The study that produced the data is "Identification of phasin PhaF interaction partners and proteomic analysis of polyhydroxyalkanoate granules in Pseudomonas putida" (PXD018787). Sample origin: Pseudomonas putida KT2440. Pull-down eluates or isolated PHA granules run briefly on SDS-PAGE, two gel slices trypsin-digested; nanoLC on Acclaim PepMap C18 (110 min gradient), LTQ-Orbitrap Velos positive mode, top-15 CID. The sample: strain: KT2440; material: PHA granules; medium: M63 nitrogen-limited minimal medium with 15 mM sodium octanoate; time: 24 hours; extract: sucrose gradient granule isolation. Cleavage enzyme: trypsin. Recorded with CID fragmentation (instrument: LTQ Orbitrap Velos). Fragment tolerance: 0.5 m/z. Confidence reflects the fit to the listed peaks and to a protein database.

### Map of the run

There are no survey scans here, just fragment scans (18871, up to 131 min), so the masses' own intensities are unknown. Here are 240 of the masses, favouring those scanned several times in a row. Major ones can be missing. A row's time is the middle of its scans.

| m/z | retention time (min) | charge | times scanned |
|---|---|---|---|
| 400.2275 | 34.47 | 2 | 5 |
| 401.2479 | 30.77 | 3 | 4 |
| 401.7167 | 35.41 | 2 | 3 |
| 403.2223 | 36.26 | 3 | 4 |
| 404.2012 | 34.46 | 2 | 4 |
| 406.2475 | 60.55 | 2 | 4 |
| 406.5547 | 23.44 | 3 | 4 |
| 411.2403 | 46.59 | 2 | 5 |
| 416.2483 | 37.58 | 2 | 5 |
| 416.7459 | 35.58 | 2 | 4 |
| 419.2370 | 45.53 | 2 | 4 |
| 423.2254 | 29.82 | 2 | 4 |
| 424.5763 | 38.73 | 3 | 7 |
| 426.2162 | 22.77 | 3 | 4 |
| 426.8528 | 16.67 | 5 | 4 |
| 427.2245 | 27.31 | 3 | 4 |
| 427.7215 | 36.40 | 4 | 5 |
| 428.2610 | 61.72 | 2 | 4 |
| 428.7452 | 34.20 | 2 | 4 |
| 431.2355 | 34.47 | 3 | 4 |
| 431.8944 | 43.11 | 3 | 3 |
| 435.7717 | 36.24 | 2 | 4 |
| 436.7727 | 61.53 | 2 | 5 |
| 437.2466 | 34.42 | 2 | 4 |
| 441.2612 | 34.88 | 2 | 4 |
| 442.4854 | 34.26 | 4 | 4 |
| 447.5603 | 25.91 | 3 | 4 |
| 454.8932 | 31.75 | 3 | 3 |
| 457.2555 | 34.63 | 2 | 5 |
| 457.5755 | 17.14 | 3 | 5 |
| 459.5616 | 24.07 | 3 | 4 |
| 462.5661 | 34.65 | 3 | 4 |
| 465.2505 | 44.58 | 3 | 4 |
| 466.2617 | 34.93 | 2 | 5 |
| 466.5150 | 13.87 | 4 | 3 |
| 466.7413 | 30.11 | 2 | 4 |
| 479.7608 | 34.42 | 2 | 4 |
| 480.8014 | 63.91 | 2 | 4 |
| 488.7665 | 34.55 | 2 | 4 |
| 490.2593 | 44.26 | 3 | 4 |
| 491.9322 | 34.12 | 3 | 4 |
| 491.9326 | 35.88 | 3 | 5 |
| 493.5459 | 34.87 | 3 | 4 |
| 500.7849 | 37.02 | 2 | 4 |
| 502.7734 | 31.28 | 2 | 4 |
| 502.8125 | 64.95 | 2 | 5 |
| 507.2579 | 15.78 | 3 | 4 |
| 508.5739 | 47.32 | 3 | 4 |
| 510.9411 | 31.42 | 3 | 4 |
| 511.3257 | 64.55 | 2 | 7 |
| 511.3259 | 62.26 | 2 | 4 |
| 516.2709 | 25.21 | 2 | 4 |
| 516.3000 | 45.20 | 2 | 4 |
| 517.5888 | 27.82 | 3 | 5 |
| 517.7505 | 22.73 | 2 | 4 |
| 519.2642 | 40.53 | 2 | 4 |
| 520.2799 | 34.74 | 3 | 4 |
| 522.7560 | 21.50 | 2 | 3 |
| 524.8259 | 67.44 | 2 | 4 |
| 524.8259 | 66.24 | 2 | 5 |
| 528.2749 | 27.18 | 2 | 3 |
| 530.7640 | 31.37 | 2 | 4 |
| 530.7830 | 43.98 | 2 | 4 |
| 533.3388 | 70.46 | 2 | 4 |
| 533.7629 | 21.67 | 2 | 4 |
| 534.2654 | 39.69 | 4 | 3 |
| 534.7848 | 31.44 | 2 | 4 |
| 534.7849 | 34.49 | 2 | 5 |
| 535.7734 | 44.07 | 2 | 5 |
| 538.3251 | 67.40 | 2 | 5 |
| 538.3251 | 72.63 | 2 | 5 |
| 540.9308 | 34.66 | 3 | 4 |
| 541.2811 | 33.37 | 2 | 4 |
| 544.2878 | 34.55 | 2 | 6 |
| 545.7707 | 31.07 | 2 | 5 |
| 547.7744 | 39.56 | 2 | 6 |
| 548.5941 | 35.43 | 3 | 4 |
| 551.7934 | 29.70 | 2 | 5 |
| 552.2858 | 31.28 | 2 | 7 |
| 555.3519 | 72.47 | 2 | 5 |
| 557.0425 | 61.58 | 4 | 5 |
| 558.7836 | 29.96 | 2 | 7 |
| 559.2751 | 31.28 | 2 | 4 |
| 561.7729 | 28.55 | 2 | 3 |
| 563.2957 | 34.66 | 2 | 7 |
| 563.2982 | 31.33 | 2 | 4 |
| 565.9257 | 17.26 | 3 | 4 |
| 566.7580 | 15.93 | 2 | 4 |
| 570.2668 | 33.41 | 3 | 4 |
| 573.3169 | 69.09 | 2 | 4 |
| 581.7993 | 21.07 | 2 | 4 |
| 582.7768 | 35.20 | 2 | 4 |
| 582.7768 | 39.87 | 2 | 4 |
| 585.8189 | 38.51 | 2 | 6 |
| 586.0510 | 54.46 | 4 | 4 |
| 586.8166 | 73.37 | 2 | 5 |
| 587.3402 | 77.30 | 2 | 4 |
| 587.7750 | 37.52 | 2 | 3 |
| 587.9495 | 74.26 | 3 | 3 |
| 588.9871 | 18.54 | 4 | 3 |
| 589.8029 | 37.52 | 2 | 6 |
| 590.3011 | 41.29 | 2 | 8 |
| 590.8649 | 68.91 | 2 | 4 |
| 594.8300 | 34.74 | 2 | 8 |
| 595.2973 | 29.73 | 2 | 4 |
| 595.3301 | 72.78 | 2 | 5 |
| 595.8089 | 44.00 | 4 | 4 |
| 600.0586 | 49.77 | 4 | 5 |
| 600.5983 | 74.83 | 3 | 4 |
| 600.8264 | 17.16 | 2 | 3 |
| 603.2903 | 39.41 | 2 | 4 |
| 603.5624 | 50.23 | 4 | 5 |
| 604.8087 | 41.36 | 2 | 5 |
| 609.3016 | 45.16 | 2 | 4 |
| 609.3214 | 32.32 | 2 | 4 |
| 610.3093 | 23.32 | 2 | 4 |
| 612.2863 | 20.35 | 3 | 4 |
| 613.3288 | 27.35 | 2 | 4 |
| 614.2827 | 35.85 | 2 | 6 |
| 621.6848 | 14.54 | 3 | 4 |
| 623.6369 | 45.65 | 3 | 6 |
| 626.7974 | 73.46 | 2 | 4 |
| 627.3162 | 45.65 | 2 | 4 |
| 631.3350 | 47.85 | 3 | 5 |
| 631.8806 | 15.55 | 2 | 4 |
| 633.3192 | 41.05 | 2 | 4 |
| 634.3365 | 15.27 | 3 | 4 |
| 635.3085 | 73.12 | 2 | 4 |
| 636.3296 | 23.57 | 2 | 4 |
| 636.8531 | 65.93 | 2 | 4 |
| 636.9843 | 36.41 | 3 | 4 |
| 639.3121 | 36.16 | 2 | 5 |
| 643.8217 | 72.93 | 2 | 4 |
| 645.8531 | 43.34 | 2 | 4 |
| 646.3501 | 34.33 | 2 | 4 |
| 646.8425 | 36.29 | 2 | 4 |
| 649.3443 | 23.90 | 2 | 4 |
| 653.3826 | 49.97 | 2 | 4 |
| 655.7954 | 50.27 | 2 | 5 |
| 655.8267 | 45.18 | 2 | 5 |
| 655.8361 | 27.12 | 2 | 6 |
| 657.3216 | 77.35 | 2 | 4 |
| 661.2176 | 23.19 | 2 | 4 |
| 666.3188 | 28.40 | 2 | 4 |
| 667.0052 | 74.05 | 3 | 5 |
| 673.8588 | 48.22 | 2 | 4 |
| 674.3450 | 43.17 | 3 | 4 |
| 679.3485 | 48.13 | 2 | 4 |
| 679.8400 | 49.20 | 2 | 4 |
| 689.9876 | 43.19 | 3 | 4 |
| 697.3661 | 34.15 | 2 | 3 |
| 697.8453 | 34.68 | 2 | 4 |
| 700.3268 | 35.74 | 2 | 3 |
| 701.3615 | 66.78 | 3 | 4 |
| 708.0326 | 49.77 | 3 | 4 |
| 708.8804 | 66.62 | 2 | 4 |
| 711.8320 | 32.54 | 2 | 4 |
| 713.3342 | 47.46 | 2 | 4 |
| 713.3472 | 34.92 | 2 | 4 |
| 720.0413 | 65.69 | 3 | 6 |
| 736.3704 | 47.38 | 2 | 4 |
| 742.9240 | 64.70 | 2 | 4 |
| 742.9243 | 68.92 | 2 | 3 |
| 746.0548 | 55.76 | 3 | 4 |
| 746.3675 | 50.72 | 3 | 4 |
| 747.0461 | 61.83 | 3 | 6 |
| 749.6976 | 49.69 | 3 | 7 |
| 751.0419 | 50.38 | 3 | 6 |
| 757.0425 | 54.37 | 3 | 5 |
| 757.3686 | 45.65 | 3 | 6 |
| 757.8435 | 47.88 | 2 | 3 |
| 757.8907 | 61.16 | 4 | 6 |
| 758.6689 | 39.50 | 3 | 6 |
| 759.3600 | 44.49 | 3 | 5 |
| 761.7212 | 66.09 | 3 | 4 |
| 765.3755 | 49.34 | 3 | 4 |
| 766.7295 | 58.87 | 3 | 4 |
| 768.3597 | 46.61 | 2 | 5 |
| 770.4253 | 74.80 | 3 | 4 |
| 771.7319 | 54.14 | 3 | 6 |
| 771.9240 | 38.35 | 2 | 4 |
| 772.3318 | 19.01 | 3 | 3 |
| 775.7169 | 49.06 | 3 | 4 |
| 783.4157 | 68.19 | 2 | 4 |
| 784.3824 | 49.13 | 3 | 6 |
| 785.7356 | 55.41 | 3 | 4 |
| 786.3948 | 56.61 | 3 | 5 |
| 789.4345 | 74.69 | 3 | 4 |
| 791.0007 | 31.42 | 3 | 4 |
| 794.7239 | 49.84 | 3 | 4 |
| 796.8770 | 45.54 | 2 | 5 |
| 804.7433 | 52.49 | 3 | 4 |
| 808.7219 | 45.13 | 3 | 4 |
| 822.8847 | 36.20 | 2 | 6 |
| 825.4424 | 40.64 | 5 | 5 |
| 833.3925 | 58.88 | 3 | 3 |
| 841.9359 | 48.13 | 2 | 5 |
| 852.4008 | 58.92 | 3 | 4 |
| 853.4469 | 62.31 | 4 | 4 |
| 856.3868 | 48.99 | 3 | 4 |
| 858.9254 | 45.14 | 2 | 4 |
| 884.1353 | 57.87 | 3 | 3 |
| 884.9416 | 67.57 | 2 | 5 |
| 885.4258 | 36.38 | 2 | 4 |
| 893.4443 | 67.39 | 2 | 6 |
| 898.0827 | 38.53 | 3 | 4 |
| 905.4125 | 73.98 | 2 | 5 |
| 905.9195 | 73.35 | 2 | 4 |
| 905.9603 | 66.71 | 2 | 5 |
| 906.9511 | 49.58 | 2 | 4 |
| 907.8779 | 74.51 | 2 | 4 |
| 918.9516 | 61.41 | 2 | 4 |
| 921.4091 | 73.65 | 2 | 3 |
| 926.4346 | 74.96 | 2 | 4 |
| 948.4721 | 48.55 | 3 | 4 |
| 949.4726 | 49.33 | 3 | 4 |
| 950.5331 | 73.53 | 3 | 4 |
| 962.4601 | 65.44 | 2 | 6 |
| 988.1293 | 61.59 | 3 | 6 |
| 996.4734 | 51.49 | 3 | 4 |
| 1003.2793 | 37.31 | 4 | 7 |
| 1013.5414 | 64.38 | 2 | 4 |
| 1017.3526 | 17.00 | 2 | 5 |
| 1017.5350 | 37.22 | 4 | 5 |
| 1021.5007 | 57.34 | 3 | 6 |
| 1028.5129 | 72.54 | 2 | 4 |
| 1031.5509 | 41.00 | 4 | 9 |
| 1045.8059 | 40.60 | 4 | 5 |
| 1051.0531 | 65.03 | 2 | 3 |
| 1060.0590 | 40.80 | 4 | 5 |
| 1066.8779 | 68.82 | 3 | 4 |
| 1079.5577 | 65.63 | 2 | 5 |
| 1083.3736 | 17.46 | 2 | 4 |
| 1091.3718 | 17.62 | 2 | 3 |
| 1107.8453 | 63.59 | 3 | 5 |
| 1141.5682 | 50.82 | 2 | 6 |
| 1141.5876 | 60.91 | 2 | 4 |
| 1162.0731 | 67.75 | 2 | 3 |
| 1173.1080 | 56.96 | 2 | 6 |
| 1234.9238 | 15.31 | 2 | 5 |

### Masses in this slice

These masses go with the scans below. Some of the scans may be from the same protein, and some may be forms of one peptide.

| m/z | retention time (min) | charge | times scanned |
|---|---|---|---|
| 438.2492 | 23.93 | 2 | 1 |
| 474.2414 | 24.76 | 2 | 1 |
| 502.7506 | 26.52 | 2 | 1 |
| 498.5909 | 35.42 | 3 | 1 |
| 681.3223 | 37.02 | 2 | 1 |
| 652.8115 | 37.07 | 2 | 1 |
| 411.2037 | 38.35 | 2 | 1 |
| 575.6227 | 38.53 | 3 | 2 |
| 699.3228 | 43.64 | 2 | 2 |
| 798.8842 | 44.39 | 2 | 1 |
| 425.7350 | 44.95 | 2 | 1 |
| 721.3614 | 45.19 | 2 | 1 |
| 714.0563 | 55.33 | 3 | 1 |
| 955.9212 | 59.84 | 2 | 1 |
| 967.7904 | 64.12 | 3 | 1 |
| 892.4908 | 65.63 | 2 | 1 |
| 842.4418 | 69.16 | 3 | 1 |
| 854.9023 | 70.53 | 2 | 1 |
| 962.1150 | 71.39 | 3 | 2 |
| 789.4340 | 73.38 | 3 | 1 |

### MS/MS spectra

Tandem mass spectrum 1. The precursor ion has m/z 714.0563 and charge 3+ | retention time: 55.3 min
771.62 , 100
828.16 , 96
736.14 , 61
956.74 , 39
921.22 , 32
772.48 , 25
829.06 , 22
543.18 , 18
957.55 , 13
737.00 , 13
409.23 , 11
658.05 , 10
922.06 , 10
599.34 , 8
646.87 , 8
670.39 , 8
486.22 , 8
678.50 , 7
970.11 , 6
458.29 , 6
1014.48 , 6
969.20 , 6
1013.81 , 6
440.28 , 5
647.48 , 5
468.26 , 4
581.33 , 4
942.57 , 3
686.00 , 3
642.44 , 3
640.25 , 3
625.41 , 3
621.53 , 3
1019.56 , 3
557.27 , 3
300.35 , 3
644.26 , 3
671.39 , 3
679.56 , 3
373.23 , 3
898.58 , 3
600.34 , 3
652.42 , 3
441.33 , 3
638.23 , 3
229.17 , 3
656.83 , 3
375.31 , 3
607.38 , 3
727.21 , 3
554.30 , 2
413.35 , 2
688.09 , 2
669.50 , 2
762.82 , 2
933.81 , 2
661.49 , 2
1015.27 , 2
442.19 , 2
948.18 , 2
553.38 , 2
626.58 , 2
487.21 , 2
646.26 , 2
Top hit: LDAWLAGVTTVDGKPGLEAVK [near certain]
From: Choline / betaine / carnitine ABC transporter-substrate binding protein (cbcX, Q88R38)
Peak labels: y16(2+) at 771.62 | y17(2+) at 828.16 | y15(2+) at 736.14 | y19(2+) at 956.74 | y18(2+) at 921.22 | y13(2+) at 658.05 | b5 at 599.34 | b6 at 670.39 | b4 at 486.22 | b4-18 at 468.26 | b5-18 at 581.33 | b6 isotope at 671.39 | y9 at 898.58 | b5 isotope at 600.34 | y12(2+) at 607.38 | b4 isotope at 487.21

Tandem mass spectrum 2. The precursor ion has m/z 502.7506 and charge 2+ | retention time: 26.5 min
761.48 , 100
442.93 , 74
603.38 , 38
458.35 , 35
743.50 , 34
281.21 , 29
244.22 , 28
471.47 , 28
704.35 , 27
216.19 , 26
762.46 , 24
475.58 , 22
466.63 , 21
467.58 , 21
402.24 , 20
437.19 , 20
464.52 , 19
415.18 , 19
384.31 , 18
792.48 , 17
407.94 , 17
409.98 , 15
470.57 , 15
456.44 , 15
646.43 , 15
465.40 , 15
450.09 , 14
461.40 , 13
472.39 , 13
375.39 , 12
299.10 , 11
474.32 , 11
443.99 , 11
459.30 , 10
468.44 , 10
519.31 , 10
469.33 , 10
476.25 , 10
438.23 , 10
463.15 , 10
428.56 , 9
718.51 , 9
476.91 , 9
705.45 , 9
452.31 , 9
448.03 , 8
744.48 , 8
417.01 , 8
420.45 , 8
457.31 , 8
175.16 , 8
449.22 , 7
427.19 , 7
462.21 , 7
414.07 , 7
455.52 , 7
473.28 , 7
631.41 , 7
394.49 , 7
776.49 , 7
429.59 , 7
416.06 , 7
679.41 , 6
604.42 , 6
Top hit: [+57.0215]-DAGTVETVR [toss-up] or D[+57.0215]AGTVETVR [toss-up]
From: Choline / betaine / carnitine ABC transporter-substrate binding protein (cbcX, Q88R38)
Peak labels (first sequence): y7 at 761.48 | y5 at 603.38 | b2 at 244.22 | y6 at 704.35 | a2 at 216.19 | y7 isotope at 762.46 | b4 at 402.24 | y3 at 375.39 | y6 isotope at 705.45 | y8(2+) at 417.01 | y1 at 175.16 | y5 isotope at 604.42

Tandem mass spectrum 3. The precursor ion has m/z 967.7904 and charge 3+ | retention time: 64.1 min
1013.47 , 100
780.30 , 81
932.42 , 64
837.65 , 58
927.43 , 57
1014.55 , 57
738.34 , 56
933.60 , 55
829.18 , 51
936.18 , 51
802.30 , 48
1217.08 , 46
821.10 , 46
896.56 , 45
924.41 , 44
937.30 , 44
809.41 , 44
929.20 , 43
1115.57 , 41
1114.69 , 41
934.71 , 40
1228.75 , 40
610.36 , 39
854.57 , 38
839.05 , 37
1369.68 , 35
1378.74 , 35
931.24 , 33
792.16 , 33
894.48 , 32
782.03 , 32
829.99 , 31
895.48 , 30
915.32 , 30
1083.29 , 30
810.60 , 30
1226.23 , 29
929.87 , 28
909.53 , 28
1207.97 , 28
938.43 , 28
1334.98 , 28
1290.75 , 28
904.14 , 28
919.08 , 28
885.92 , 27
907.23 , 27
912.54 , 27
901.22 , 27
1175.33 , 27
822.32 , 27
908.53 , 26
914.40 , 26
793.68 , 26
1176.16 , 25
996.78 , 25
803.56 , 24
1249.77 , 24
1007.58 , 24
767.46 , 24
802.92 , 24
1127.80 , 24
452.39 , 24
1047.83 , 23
Top hit: QAIDSDNNQTGQM[+15.9949]LAALTGFAQGTFASK [very likely]
From: Electron transfer flavoprotein subunit beta (etfB, Q88F96)
Peak labels: y10 at 1013.47 | y10 isotope at 1014.55 | y7 at 738.34 | b15(2+) at 802.30 | y8 at 809.41 | y11 at 1114.69 | y6 at 610.36 | y14 at 1369.68 | b17(2+) at 894.48 | b26(2+) at 1334.98 | b23(2+) at 1175.33 | y4 at 452.39

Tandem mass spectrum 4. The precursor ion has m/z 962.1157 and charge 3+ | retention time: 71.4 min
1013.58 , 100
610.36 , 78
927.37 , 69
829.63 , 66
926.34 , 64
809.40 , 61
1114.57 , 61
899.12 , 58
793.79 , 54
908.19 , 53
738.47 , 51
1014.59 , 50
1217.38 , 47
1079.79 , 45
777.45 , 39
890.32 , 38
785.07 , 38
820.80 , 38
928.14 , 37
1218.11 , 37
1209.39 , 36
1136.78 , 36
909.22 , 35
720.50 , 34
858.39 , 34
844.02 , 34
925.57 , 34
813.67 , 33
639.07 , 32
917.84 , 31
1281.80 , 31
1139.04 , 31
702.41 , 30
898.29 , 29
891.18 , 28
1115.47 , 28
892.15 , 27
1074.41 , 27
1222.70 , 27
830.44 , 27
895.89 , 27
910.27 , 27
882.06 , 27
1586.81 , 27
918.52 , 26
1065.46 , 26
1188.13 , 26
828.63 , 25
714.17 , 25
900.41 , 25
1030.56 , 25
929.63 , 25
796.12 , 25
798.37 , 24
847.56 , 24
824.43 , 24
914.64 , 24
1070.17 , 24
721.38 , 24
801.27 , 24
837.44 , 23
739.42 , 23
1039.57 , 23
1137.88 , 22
Relative to scan 3, the neutral mass is about 17.02 Da lighter. Shared peaks include scan 3's y6, y7, y8, y10 and y11. Shifted by that mass, divided by the ion's charge: scan 3's b15(2+) to 793.79.
Top hit: [-17.0265]-QAIDSDNNQTGQM[+15.9949]LAALTGFAQGTFASK [very likely]
From: Electron transfer flavoprotein subunit beta (etfB, Q88F96)
Peak labels: y10 at 1013.58 | y6 at 610.36 | b16(2+) at 829.63 | y8 at 809.40 | y11 at 1114.57 | b15(2+) at 793.79 | y18(2+) at 908.19 | y7 at 738.47 | y10 isotope at 1014.59 | b24(2+) at 1217.38 | y21(2+) at 1079.79 | b15-18(2+) at 785.07 | y22(2+) at 1136.78 | b25-18(2+) at 1281.80 | y11 isotope at 1115.47 | b21(2+) at 1074.41 | b15 at 1586.81 | b8-17 at 824.43 | y7 isotope at 739.42

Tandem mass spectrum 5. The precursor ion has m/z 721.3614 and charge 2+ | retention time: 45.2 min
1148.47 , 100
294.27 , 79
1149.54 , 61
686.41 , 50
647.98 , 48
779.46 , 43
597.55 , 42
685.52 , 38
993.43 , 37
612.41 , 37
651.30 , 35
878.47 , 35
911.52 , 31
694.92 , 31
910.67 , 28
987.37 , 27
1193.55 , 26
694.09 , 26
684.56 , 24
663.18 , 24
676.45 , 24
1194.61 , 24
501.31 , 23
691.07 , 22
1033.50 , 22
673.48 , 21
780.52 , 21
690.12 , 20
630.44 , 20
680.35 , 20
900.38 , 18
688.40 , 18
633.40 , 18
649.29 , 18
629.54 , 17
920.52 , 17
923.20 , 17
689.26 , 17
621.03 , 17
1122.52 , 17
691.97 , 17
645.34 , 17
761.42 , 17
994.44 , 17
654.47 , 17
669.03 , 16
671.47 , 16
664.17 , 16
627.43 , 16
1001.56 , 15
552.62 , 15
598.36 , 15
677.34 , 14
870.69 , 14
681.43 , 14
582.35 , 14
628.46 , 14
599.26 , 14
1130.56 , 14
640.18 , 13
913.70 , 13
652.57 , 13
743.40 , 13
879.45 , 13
Top hit: FTAEDVKEIDFK [near certain]
From: Small ribosomal subunit protein bS18 (rpsR, Q88DE9)
Peak labels: b10 at 1148.47 | y2 at 294.27 | b10 isotope at 1149.54 | y11(2+) at 647.98 | y6 at 779.46 | y10(2+) at 597.55 | y8 at 993.43 | y5 at 651.30 | y7 at 878.47 | y10 at 1193.55 | b6 at 663.18 | y10 isotope at 1194.61 | b9 at 1033.50 | y6 isotope at 780.52 | b8 at 920.52 | y9 at 1122.52 | b6-18 at 645.34 | y6-18 at 761.42 | y8 isotope at 994.44 | b10-18 at 1130.56 | y7 isotope at 879.45

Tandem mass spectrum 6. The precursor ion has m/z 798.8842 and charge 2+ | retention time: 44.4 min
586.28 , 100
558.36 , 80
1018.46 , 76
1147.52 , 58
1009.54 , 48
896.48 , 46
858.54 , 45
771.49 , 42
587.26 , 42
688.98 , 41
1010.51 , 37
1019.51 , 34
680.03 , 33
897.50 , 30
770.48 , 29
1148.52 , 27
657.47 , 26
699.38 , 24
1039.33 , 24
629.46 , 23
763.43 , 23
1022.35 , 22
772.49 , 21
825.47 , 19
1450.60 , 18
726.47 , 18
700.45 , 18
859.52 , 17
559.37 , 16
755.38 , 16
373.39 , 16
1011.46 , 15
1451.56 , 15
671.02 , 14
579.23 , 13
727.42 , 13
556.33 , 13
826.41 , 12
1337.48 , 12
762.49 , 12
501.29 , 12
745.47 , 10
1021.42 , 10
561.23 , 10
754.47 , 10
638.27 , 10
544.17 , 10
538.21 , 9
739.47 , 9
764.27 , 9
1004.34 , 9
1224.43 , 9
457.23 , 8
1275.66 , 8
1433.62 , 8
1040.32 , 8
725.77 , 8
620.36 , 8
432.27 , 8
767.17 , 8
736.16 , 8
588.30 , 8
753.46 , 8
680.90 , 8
Top hit: GYTQEC[+57.0215]SNVGQLLK [near certain]
From: Choline / betaine / carnitine ABC transporter-substrate binding protein (cbcX, Q88R38)
Peak labels: y5 at 558.36 | y9 at 1018.46 | y10 at 1147.52 | y8 at 858.54 | y7 at 771.49 | y12(2+) at 688.98 | y9 isotope at 1019.51 | y13(2+) at 770.48 | y10 isotope at 1148.52 | y6 at 657.47 | b9 at 1039.33 | y11-18(2+) at 629.46 | b9-17 at 1022.35 | y7 isotope at 772.49 | b13 at 1450.60 | y8 isotope at 859.52 | y5 isotope at 559.37 | y3 at 373.39 | b13 isotope at 1451.56 | b5 at 579.23 | b12 at 1337.48 | y4 at 501.29 | b9-18 at 1021.42 | b5-18 at 561.23 | y11(2+) at 638.27 | b11 at 1224.43 | y11 at 1275.66 | b13-17 at 1433.62 | b9 isotope at 1040.32 | b4-18 at 432.27 | y7-18 at 753.46

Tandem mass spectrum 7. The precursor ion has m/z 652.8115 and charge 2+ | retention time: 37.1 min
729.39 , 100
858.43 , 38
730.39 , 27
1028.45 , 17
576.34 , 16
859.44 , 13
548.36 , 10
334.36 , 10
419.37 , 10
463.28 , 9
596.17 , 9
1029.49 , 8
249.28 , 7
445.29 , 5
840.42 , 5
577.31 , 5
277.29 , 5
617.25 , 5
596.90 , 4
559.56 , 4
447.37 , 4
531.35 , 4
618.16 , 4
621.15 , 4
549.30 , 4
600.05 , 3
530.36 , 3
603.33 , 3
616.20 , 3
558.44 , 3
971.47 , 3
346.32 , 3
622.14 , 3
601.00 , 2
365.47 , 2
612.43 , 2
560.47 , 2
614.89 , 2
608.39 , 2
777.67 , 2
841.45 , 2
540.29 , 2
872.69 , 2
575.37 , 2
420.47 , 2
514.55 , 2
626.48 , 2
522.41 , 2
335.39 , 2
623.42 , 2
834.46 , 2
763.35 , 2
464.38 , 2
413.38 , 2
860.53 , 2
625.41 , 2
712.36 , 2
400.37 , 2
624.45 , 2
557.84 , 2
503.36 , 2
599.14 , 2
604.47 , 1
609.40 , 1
Top hit: IYGIEPGNDGNR [near certain]
From: Choline / betaine / carnitine ABC transporter-substrate binding protein (cbcX, Q88R38)
Peak labels: y7 at 729.39 | y8 at 858.43 | y10 at 1028.45 | b5 at 576.34 | y8 isotope at 859.44 | a5 at 548.36 | b3 at 334.36 | a4 at 419.37 | y11(2+) at 596.17 | y10 isotope at 1029.49 | a2 at 249.28 | y8-18 at 840.42 | b5 isotope at 577.31 | b2 at 277.29 | b4 at 447.37 | b5-18 at 558.44 | y9 at 971.47 | y3 at 346.32

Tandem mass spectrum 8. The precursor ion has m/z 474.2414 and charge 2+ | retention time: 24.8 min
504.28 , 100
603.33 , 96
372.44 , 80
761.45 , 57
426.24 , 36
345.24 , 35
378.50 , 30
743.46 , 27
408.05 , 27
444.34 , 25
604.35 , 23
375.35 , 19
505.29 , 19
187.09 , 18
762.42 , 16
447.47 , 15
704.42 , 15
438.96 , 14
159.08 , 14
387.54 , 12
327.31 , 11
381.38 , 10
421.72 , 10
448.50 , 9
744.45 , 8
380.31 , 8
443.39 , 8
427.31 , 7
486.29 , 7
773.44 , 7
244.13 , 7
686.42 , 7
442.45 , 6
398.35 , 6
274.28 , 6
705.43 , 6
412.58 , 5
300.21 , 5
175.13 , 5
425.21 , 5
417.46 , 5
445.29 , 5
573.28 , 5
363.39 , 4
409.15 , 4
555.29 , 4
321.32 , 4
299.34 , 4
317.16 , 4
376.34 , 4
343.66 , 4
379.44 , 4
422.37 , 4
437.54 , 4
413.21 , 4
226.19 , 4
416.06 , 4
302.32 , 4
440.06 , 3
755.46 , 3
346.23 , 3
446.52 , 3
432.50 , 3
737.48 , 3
Top hit: DAGTVETVR [near certain]
From: Choline / betaine / carnitine ABC transporter-substrate binding protein (cbcX, Q88R38)
Peak labels: y4 at 504.28 | y5 at 603.33 | y7-18(2+) at 372.44 | y7 at 761.45 | b5-18 at 426.24 | b4 at 345.24 | y7-18 at 743.46 | b5 at 444.34 | y5 isotope at 604.35 | y3 at 375.35 | y4 isotope at 505.29 | b2 at 187.09 | y7 isotope at 762.42 | y6 at 704.42 | a2 at 159.08 | y7(2+) at 381.38 | b5-18 isotope at 427.31 | y4-18 at 486.29 | b8 at 773.44 | b3 at 244.13 | y6-18 at 686.42 | y2 at 274.28 | y6 isotope at 705.43 | y1 at 175.13 | b5 isotope at 445.29 | b6 at 573.28 | b6-18 at 555.29 | a4 at 317.16 | y3 isotope at 376.34 | b3-18 at 226.19 | b8-18 at 755.46

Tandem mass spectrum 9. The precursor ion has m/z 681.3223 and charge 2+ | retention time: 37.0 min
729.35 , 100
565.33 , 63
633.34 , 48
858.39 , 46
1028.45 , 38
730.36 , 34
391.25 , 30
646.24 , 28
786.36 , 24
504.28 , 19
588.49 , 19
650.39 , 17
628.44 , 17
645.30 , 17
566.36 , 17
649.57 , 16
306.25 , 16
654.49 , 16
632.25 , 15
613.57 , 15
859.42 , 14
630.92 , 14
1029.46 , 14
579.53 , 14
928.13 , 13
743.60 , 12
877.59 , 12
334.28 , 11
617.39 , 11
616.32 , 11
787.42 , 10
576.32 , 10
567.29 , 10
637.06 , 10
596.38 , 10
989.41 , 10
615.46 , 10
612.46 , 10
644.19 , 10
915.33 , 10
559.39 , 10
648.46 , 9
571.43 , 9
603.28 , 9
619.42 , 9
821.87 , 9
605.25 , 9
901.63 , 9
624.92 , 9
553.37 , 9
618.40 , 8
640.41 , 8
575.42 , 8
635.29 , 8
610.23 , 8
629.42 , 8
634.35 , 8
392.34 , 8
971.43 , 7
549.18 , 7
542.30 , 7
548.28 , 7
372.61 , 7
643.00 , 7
Relative to scan 7, the neutral mass is about 57.02 Da heavier. Shared peaks include scan 7's y7, y8, y9, y10 and y11(2+). Moved by the same mass: scan 7's b2 to 334.28, b3 to 391.25, b4 to 504.28, b5 to 633.34.
Top hit: [+57.0215]-IYGIEPGNDGNR [likely]
From: Choline / betaine / carnitine ABC transporter-substrate binding protein (cbcX, Q88R38), if the peptide is right
Peak labels: y7 at 729.35 | b5 at 633.34 | y8 at 858.39 | y10 at 1028.45 | b3 at 391.25 | b4 at 504.28 | a2 at 306.25 | y6 at 632.25 | y8 isotope at 859.42 | y10 isotope at 1029.46 | b2 at 334.28 | y11(2+) at 596.38 | a5 at 605.25 | y5 at 575.42 | b5 isotope at 634.35 | b3 isotope at 392.34 | y9 at 971.43

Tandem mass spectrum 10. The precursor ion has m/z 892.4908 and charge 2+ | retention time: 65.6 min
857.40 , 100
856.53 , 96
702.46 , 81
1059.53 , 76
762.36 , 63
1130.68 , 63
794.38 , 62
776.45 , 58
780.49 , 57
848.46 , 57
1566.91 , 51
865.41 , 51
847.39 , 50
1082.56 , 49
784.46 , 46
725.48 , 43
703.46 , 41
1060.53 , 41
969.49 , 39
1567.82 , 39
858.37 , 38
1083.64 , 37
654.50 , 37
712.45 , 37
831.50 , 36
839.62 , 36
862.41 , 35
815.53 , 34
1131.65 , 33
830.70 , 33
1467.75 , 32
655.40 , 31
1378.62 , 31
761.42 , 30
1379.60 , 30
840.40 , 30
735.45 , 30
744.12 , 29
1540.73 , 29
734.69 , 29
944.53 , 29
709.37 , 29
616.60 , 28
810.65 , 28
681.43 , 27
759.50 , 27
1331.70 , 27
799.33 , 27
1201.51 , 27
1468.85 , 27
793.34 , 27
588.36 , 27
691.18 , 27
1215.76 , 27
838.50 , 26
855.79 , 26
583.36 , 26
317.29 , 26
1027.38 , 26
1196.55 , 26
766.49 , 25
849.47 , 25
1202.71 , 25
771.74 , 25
Top hit: [+57.0215]-AILVEAADELNSLAVAK [toss-up] or AILVE[+57.0215]AADELNSLAVAK [long shot]
From: Electron transfer flavoprotein subunit beta (etfB, Q88F96), if the peptide is right
Peak labels (first sequence): y7 at 702.46 | y10 at 1059.53 | y11 at 1130.68 | b15 at 1566.91 | b10 at 1082.56 | b7 at 725.48 | y7 isotope at 703.46 | y10 isotope at 1060.53 | b9 at 969.49 | b15 isotope at 1567.82 | b10 isotope at 1083.64 | b6 at 654.50 | y8 at 815.53 | y11 isotope at 1131.65 | b14 at 1467.75 | y9 at 944.53 | b14 isotope at 1468.85 | y6 at 588.36 | b5 at 583.36 | y3 at 317.29 | b11 at 1196.55

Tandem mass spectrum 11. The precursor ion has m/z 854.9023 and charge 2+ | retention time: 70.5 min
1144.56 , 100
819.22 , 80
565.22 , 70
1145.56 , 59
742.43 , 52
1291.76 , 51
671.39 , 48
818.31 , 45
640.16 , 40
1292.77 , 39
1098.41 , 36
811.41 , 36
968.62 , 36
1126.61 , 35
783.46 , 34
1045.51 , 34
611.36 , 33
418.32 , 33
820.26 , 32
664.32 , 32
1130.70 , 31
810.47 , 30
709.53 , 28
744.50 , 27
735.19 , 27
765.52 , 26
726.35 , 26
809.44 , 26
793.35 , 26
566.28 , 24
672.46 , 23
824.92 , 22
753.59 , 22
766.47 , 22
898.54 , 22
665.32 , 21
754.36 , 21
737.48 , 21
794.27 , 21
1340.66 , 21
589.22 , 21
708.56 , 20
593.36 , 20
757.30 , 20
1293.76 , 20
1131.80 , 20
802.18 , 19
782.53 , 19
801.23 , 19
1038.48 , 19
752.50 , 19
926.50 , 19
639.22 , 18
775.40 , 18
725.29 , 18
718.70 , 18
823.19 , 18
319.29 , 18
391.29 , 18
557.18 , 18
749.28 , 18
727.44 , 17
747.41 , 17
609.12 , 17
Top hit: TAPVLETADFVSSWGE [very likely]
From: Putative NAD(P)H nitroreductase (PP_4506, Q88EF9)
Peak labels: b11 at 1144.56 | y5 at 565.22 | b11 isotope at 1145.56 | y10 at 1098.41 | y7 at 811.41 | b11-18 at 1126.61 | b8 at 783.46 | b10 at 1045.51 | b6 at 611.36 | y6 at 664.32 | b8-18 at 765.52 | y7-18 at 793.35 | y5 isotope at 566.28 | b9 at 898.54 | y12 at 1340.66 | b6-18 at 593.36 | y8 at 926.50 | y3 at 391.29

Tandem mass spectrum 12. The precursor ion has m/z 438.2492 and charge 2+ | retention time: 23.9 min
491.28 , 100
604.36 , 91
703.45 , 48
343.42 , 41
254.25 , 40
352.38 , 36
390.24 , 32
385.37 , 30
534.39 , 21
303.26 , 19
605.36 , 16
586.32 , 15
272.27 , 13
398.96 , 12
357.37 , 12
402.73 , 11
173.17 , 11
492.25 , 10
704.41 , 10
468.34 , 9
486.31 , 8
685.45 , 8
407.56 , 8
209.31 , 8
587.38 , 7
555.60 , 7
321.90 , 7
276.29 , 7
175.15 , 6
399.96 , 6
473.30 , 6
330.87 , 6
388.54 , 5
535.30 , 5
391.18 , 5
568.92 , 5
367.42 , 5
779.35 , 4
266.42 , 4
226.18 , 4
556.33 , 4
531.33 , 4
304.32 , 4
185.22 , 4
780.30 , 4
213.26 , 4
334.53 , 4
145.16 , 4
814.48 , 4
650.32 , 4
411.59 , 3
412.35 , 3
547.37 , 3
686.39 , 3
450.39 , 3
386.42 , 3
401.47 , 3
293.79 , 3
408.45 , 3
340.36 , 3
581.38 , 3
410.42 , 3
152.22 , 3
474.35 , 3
Top hit: ATVLTNTR [near certain]
From: Choline / betaine / carnitine ABC transporter-substrate binding protein (cbcX, Q88R38)
Peak labels: y4 at 491.28 | y5 at 604.36 | y6 at 703.45 | y6-18(2+) at 343.42 | b3-18 at 254.25 | y6(2+) at 352.38 | y3 at 390.24 | b4 at 385.37 | y5 isotope at 605.36 | y5-18 at 586.32 | b3 at 272.27 | y7(2+) at 402.73 | b2 at 173.17 | y4 isotope at 492.25 | y6 isotope at 704.41 | b5-18 at 468.34 | b5 at 486.31 | y6-18 at 685.45 | y2 at 276.29 | y1 at 175.15 | y4-18 at 473.30 | y3 isotope at 391.18 | a2 at 145.16 | b4 isotope at 386.42

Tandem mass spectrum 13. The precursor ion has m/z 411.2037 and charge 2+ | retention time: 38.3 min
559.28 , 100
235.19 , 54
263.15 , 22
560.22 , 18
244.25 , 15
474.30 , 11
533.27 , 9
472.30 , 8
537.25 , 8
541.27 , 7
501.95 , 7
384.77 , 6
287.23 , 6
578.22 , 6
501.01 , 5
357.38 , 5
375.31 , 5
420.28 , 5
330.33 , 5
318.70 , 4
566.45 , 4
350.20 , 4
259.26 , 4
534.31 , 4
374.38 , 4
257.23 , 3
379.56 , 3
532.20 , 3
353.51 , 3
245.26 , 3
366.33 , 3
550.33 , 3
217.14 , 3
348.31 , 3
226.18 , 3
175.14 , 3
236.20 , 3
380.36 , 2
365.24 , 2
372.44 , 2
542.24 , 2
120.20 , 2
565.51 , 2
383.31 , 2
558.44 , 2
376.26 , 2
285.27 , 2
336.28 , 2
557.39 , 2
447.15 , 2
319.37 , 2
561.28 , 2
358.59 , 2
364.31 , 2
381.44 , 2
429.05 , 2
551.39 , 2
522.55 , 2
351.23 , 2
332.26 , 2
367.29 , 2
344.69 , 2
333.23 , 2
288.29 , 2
Top hit: DFSDIPK [near certain]
From: Choline / betaine / carnitine ABC transporter-substrate binding protein (cbcX, Q88R38)
Peak labels: y5 at 559.28 | a2 at 235.19 | b2 at 263.15 | y2 at 244.25 | y4 at 472.30 | b5 at 578.22 | y3 at 357.38 | b3 at 350.20 | Imm-F at 120.20 | b4-18 at 447.15

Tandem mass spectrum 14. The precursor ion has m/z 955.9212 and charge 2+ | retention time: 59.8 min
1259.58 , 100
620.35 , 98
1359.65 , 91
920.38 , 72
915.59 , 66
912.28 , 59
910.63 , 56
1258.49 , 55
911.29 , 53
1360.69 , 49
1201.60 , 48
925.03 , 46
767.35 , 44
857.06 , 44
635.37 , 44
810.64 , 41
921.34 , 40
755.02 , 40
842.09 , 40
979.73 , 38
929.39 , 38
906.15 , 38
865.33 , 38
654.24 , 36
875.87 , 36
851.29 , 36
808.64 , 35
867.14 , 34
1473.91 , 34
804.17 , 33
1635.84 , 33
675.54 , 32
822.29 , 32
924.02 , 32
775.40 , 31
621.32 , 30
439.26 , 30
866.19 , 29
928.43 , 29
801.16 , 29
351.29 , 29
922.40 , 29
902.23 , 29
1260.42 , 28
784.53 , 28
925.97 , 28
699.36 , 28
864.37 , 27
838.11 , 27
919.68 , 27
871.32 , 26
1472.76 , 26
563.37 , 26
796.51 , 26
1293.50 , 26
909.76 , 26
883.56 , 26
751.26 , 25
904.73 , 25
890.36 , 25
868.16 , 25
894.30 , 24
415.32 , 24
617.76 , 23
Top hit: M[+15.9949]QYLTGGDDFFGPDFGK [very likely]
From: Choline / betaine / carnitine ABC transporter-substrate binding protein (cbcX, Q88R38)
Peak labels: y6 at 620.35 | y13 at 1359.65 | y12 at 1258.49 | y13 isotope at 1360.69 | y11 at 1201.60 | y7 or b7 at 767.35 | b5-18 at 635.37 | y15 at 1635.84 | y6 isotope at 621.32 | b3 at 439.26 | y3 at 351.29 | b8-18 at 864.37 | y14 at 1472.76 | y5 at 563.37

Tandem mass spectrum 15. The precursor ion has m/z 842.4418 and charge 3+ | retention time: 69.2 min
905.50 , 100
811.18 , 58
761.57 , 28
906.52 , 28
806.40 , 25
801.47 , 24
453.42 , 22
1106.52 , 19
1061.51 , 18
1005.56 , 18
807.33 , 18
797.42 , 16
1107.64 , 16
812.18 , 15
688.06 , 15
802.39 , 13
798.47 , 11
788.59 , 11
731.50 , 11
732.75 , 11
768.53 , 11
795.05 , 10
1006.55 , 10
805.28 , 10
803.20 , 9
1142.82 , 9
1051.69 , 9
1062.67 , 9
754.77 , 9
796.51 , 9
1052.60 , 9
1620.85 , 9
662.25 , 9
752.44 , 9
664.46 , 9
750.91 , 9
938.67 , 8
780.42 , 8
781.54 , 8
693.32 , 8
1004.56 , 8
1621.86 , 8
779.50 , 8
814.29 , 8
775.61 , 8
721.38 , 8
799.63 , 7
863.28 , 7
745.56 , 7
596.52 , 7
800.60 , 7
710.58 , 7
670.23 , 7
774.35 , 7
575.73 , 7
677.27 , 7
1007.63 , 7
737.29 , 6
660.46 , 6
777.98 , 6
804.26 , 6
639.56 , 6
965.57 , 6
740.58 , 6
Top hit: LQPDSFIFIGQGAFVPPGEGPVPR [very likely]
From: Lipoprotein (PP_1970, Q88LG3)
Peak labels: y9 at 905.50 | b15(2+) at 811.18 | b14(2+) at 761.57 | y9 isotope at 906.52 | b7 at 801.47 | y9(2+) at 453.42 | b9 at 1061.51 | b13(2+) at 688.06 | b7 isotope at 802.39 | y22(2+) at 1142.82 | b9 isotope at 1062.67 | b15 at 1620.85 | b14-18(2+) at 752.44 | y16-18(2+) at 780.42 | y7-18 at 693.32 | y10 at 1004.56 | b15 isotope at 1621.86 | y17(2+) at 863.28 | b6-18 at 670.23

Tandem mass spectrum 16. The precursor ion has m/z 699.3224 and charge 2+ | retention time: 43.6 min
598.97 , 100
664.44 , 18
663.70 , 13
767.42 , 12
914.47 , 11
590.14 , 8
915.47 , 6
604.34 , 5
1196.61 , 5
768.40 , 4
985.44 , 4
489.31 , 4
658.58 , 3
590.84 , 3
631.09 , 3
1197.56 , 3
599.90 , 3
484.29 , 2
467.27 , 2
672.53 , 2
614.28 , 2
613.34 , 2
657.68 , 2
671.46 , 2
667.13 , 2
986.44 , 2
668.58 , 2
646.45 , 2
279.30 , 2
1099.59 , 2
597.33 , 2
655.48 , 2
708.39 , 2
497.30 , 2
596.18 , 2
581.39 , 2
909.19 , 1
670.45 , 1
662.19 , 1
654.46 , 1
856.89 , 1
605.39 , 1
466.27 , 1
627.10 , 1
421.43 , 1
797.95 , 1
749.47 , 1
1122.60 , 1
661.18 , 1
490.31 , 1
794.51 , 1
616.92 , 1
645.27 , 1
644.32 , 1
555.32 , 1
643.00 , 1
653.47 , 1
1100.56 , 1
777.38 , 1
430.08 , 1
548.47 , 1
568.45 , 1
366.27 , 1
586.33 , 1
Top hit: SNPNAFYDSLNR [near certain]
From: Toluene tolerance protein (ttg2D, Q88P91)
Peak labels: y10(2+) at 598.97 | y6 at 767.42 | y7 at 914.47 | y7 isotope at 915.47 | y5 at 604.34 | y10 at 1196.61 | y6 isotope at 768.40 | y8 at 985.44 | y4 at 489.31 | y10 isotope at 1197.56 | b5 at 484.29 | b5-17 at 467.27 | b6-17 at 614.28 | b6-18 at 613.34 | y8 isotope at 986.44 | y5 isotope at 605.39 | y4 isotope at 490.31

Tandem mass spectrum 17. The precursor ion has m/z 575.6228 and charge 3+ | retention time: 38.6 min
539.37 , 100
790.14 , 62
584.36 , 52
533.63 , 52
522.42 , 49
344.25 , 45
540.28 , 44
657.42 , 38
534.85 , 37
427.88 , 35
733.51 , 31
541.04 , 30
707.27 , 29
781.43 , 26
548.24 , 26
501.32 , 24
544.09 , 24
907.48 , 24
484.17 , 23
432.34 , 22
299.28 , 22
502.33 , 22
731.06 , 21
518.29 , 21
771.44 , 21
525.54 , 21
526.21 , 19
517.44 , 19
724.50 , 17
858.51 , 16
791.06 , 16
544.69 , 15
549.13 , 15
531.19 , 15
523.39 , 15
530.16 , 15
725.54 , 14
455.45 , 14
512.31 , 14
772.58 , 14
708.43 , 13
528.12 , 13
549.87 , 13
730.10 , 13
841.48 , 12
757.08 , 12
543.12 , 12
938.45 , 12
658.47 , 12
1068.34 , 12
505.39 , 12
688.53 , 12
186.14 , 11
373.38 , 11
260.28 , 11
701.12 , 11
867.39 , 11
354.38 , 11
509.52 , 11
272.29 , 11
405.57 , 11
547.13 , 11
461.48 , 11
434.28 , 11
Relative to scan 6, this peptide measures about 128.09 Da heavier. The peaks in common include scan 6's y3, y4, y6, y7 and y8. Shifted by that mass: that scan's b5 to 707.27 (b6 here).
Top hit: KGYTQEC[+57.0215]SNVGQLLK [near certain]
From: Choline / betaine / carnitine ABC transporter-substrate binding protein (cbcX, Q88R38)
Peak labels: b14(2+) at 790.14 | b10(2+) at 584.36 | y6 at 657.42 | b13(2+) at 733.51 | b6 at 707.27 | y4 at 501.32 | y7 at 771.44 | b13-18(2+) at 724.50 | y8 at 858.51 | y7 isotope at 772.58 | b6 isotope at 708.43 | y6 isotope at 658.47 | b9 at 1068.34 | b2 at 186.14 | y3 at 373.38 | y2 at 260.28 | b7 at 867.39 | b6(2+) at 354.38 | b7(2+) at 434.28

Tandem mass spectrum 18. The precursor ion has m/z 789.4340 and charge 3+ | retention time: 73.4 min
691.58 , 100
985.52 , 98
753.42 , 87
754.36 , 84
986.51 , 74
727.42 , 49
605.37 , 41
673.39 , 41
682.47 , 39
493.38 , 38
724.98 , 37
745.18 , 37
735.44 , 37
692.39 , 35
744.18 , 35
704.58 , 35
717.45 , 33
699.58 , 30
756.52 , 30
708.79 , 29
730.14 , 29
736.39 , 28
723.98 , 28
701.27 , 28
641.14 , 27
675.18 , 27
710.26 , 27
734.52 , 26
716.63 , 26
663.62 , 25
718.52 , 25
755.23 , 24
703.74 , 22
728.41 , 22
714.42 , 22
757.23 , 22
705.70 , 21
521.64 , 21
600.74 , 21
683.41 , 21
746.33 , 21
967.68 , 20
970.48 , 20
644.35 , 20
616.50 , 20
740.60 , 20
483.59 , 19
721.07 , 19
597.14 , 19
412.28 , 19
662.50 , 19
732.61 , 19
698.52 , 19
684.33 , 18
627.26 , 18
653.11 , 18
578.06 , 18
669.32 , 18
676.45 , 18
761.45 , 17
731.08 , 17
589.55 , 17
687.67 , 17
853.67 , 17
Top hit: [+57.0215]-EIDGGLQTVALNLPAIVTTDLR [long shot] or EID[+57.0215]GGLQTVALNLPAIVTTDLR [long shot]
From: Electron transfer flavoprotein subunit beta (etfB, Q88F96), if the peptide is right
Peak labels (first sequence): b13(2+) at 691.58 | y9 at 985.52 | y9 isotope at 986.51 | y5 at 605.37 | b13-18(2+) at 682.47 | y9(2+) at 493.38 | y6 at 704.58 | y12(2+) at 663.62 | b9 at 970.48 | b11(2+) at 578.06

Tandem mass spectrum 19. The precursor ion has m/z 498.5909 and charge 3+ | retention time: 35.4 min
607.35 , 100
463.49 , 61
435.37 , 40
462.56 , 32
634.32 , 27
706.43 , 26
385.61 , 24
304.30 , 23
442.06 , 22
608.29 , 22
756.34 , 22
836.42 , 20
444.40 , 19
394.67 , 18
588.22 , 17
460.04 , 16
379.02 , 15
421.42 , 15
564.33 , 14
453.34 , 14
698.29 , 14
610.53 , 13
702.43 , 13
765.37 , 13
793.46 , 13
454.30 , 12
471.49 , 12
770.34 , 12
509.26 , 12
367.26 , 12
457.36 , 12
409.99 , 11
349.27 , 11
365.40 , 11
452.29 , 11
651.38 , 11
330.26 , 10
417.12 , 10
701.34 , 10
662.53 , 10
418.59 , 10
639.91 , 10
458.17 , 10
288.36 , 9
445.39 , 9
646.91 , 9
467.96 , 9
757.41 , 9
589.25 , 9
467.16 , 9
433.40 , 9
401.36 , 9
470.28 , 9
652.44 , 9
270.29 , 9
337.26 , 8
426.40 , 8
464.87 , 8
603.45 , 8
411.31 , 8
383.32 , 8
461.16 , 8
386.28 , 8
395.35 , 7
Top hit: THTTM[+15.9949]ISVPVTYK [very likely]
From: Choline / betaine / carnitine ABC transporter-substrate binding protein (cbcX, Q88R38)
Peak labels: y5 at 607.35 | b8-18(2+) at 435.37 | y6 at 706.43 | y5 isotope at 608.29 | b8(2+) at 444.40 | b7(2+) at 394.67 | b5 at 588.22 | y7 at 793.46 | b6 at 701.34 | y3 at 411.31

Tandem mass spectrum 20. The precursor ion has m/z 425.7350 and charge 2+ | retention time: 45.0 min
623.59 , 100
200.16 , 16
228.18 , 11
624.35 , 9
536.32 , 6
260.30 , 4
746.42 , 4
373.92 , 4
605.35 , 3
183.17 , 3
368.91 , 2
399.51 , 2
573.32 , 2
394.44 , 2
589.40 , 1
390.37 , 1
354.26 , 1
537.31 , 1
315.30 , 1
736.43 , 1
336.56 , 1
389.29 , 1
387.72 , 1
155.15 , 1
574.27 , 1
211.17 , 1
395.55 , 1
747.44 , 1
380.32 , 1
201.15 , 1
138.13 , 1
Top hit: NLSFELK [near certain]
From: Choline / betaine / carnitine ABC transporter-substrate binding protein (cbcX, Q88R38)
Peak labels: y5 at 623.59 | a2 at 200.16 | b2 at 228.18 | y4 at 536.32 | y2 at 260.30 | y5-18 at 605.35 | y4 isotope at 537.31

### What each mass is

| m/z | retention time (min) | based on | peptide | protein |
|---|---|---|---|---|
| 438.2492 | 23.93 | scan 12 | ATVLTNTR | cbcX |
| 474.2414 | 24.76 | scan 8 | DAGTVETVR | cbcX |
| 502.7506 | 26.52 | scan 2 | [+57.0215]-DAGTVETVR (site uncertain) | cbcX |
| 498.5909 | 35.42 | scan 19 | THTTM[+15.9949]ISVPVTYK | cbcX |
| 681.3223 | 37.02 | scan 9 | [+57.0215]-IYGIEPGNDGNR (uncertain) | cbcX, if the peptide is right |
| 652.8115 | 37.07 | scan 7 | IYGIEPGNDGNR | cbcX |
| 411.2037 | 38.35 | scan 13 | DFSDIPK | cbcX |
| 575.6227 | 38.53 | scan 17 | KGYTQEC[+57.0215]SNVGQLLK | cbcX |
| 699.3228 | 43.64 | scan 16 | SNPNAFYDSLNR | ttg2D |
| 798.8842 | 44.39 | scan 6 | GYTQEC[+57.0215]SNVGQLLK | cbcX |
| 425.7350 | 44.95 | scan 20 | NLSFELK | cbcX |
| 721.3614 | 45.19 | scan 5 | FTAEDVKEIDFK | rpsR |
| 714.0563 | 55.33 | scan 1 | LDAWLAGVTTVDGKPGLEAVK | cbcX |
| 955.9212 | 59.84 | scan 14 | M[+15.9949]QYLTGGDDFFGPDFGK | cbcX |
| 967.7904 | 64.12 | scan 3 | QAIDSDNNQTGQM[+15.9949]LAALTGFAQGTFASK | etfB |
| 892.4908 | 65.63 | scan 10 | [+57.0215]-AILVEAADELNSLAVAK (uncertain) | etfB, if the peptide is right |
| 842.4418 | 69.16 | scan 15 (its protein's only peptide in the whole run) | LQPDSFIFIGQGAFVPPGEGPVPR | Lipoprotein (Q88LG3) (rests on one peptide) |
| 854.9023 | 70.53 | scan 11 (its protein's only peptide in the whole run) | TAPVLETADFVSSWGE | Putative NAD(P)H nitroreductase (Q88EF9) (rests on one peptide) |
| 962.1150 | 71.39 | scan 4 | [-17.0265]-QAIDSDNNQTGQM[+15.9949]LAALTGFAQGTFASK | etfB |
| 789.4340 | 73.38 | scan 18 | [+57.0215]-EIDGGLQTVALNLPAIVTTDLR (only a guess) | etfB, if the peptide is right |

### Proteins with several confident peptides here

- Scans 1, 2, 6, 7, 8, 12, 13, 14, 17, 19 and 20: 10 peptides of Choline / betaine / carnitine ABC transporter-substrate binding protein (cbcX, Q88R38). These scans cover residues 58-70, 98-106, 129-135, 144-155, 213-259 and 290-310 of its 315 residues. Scan 9 may belong here too.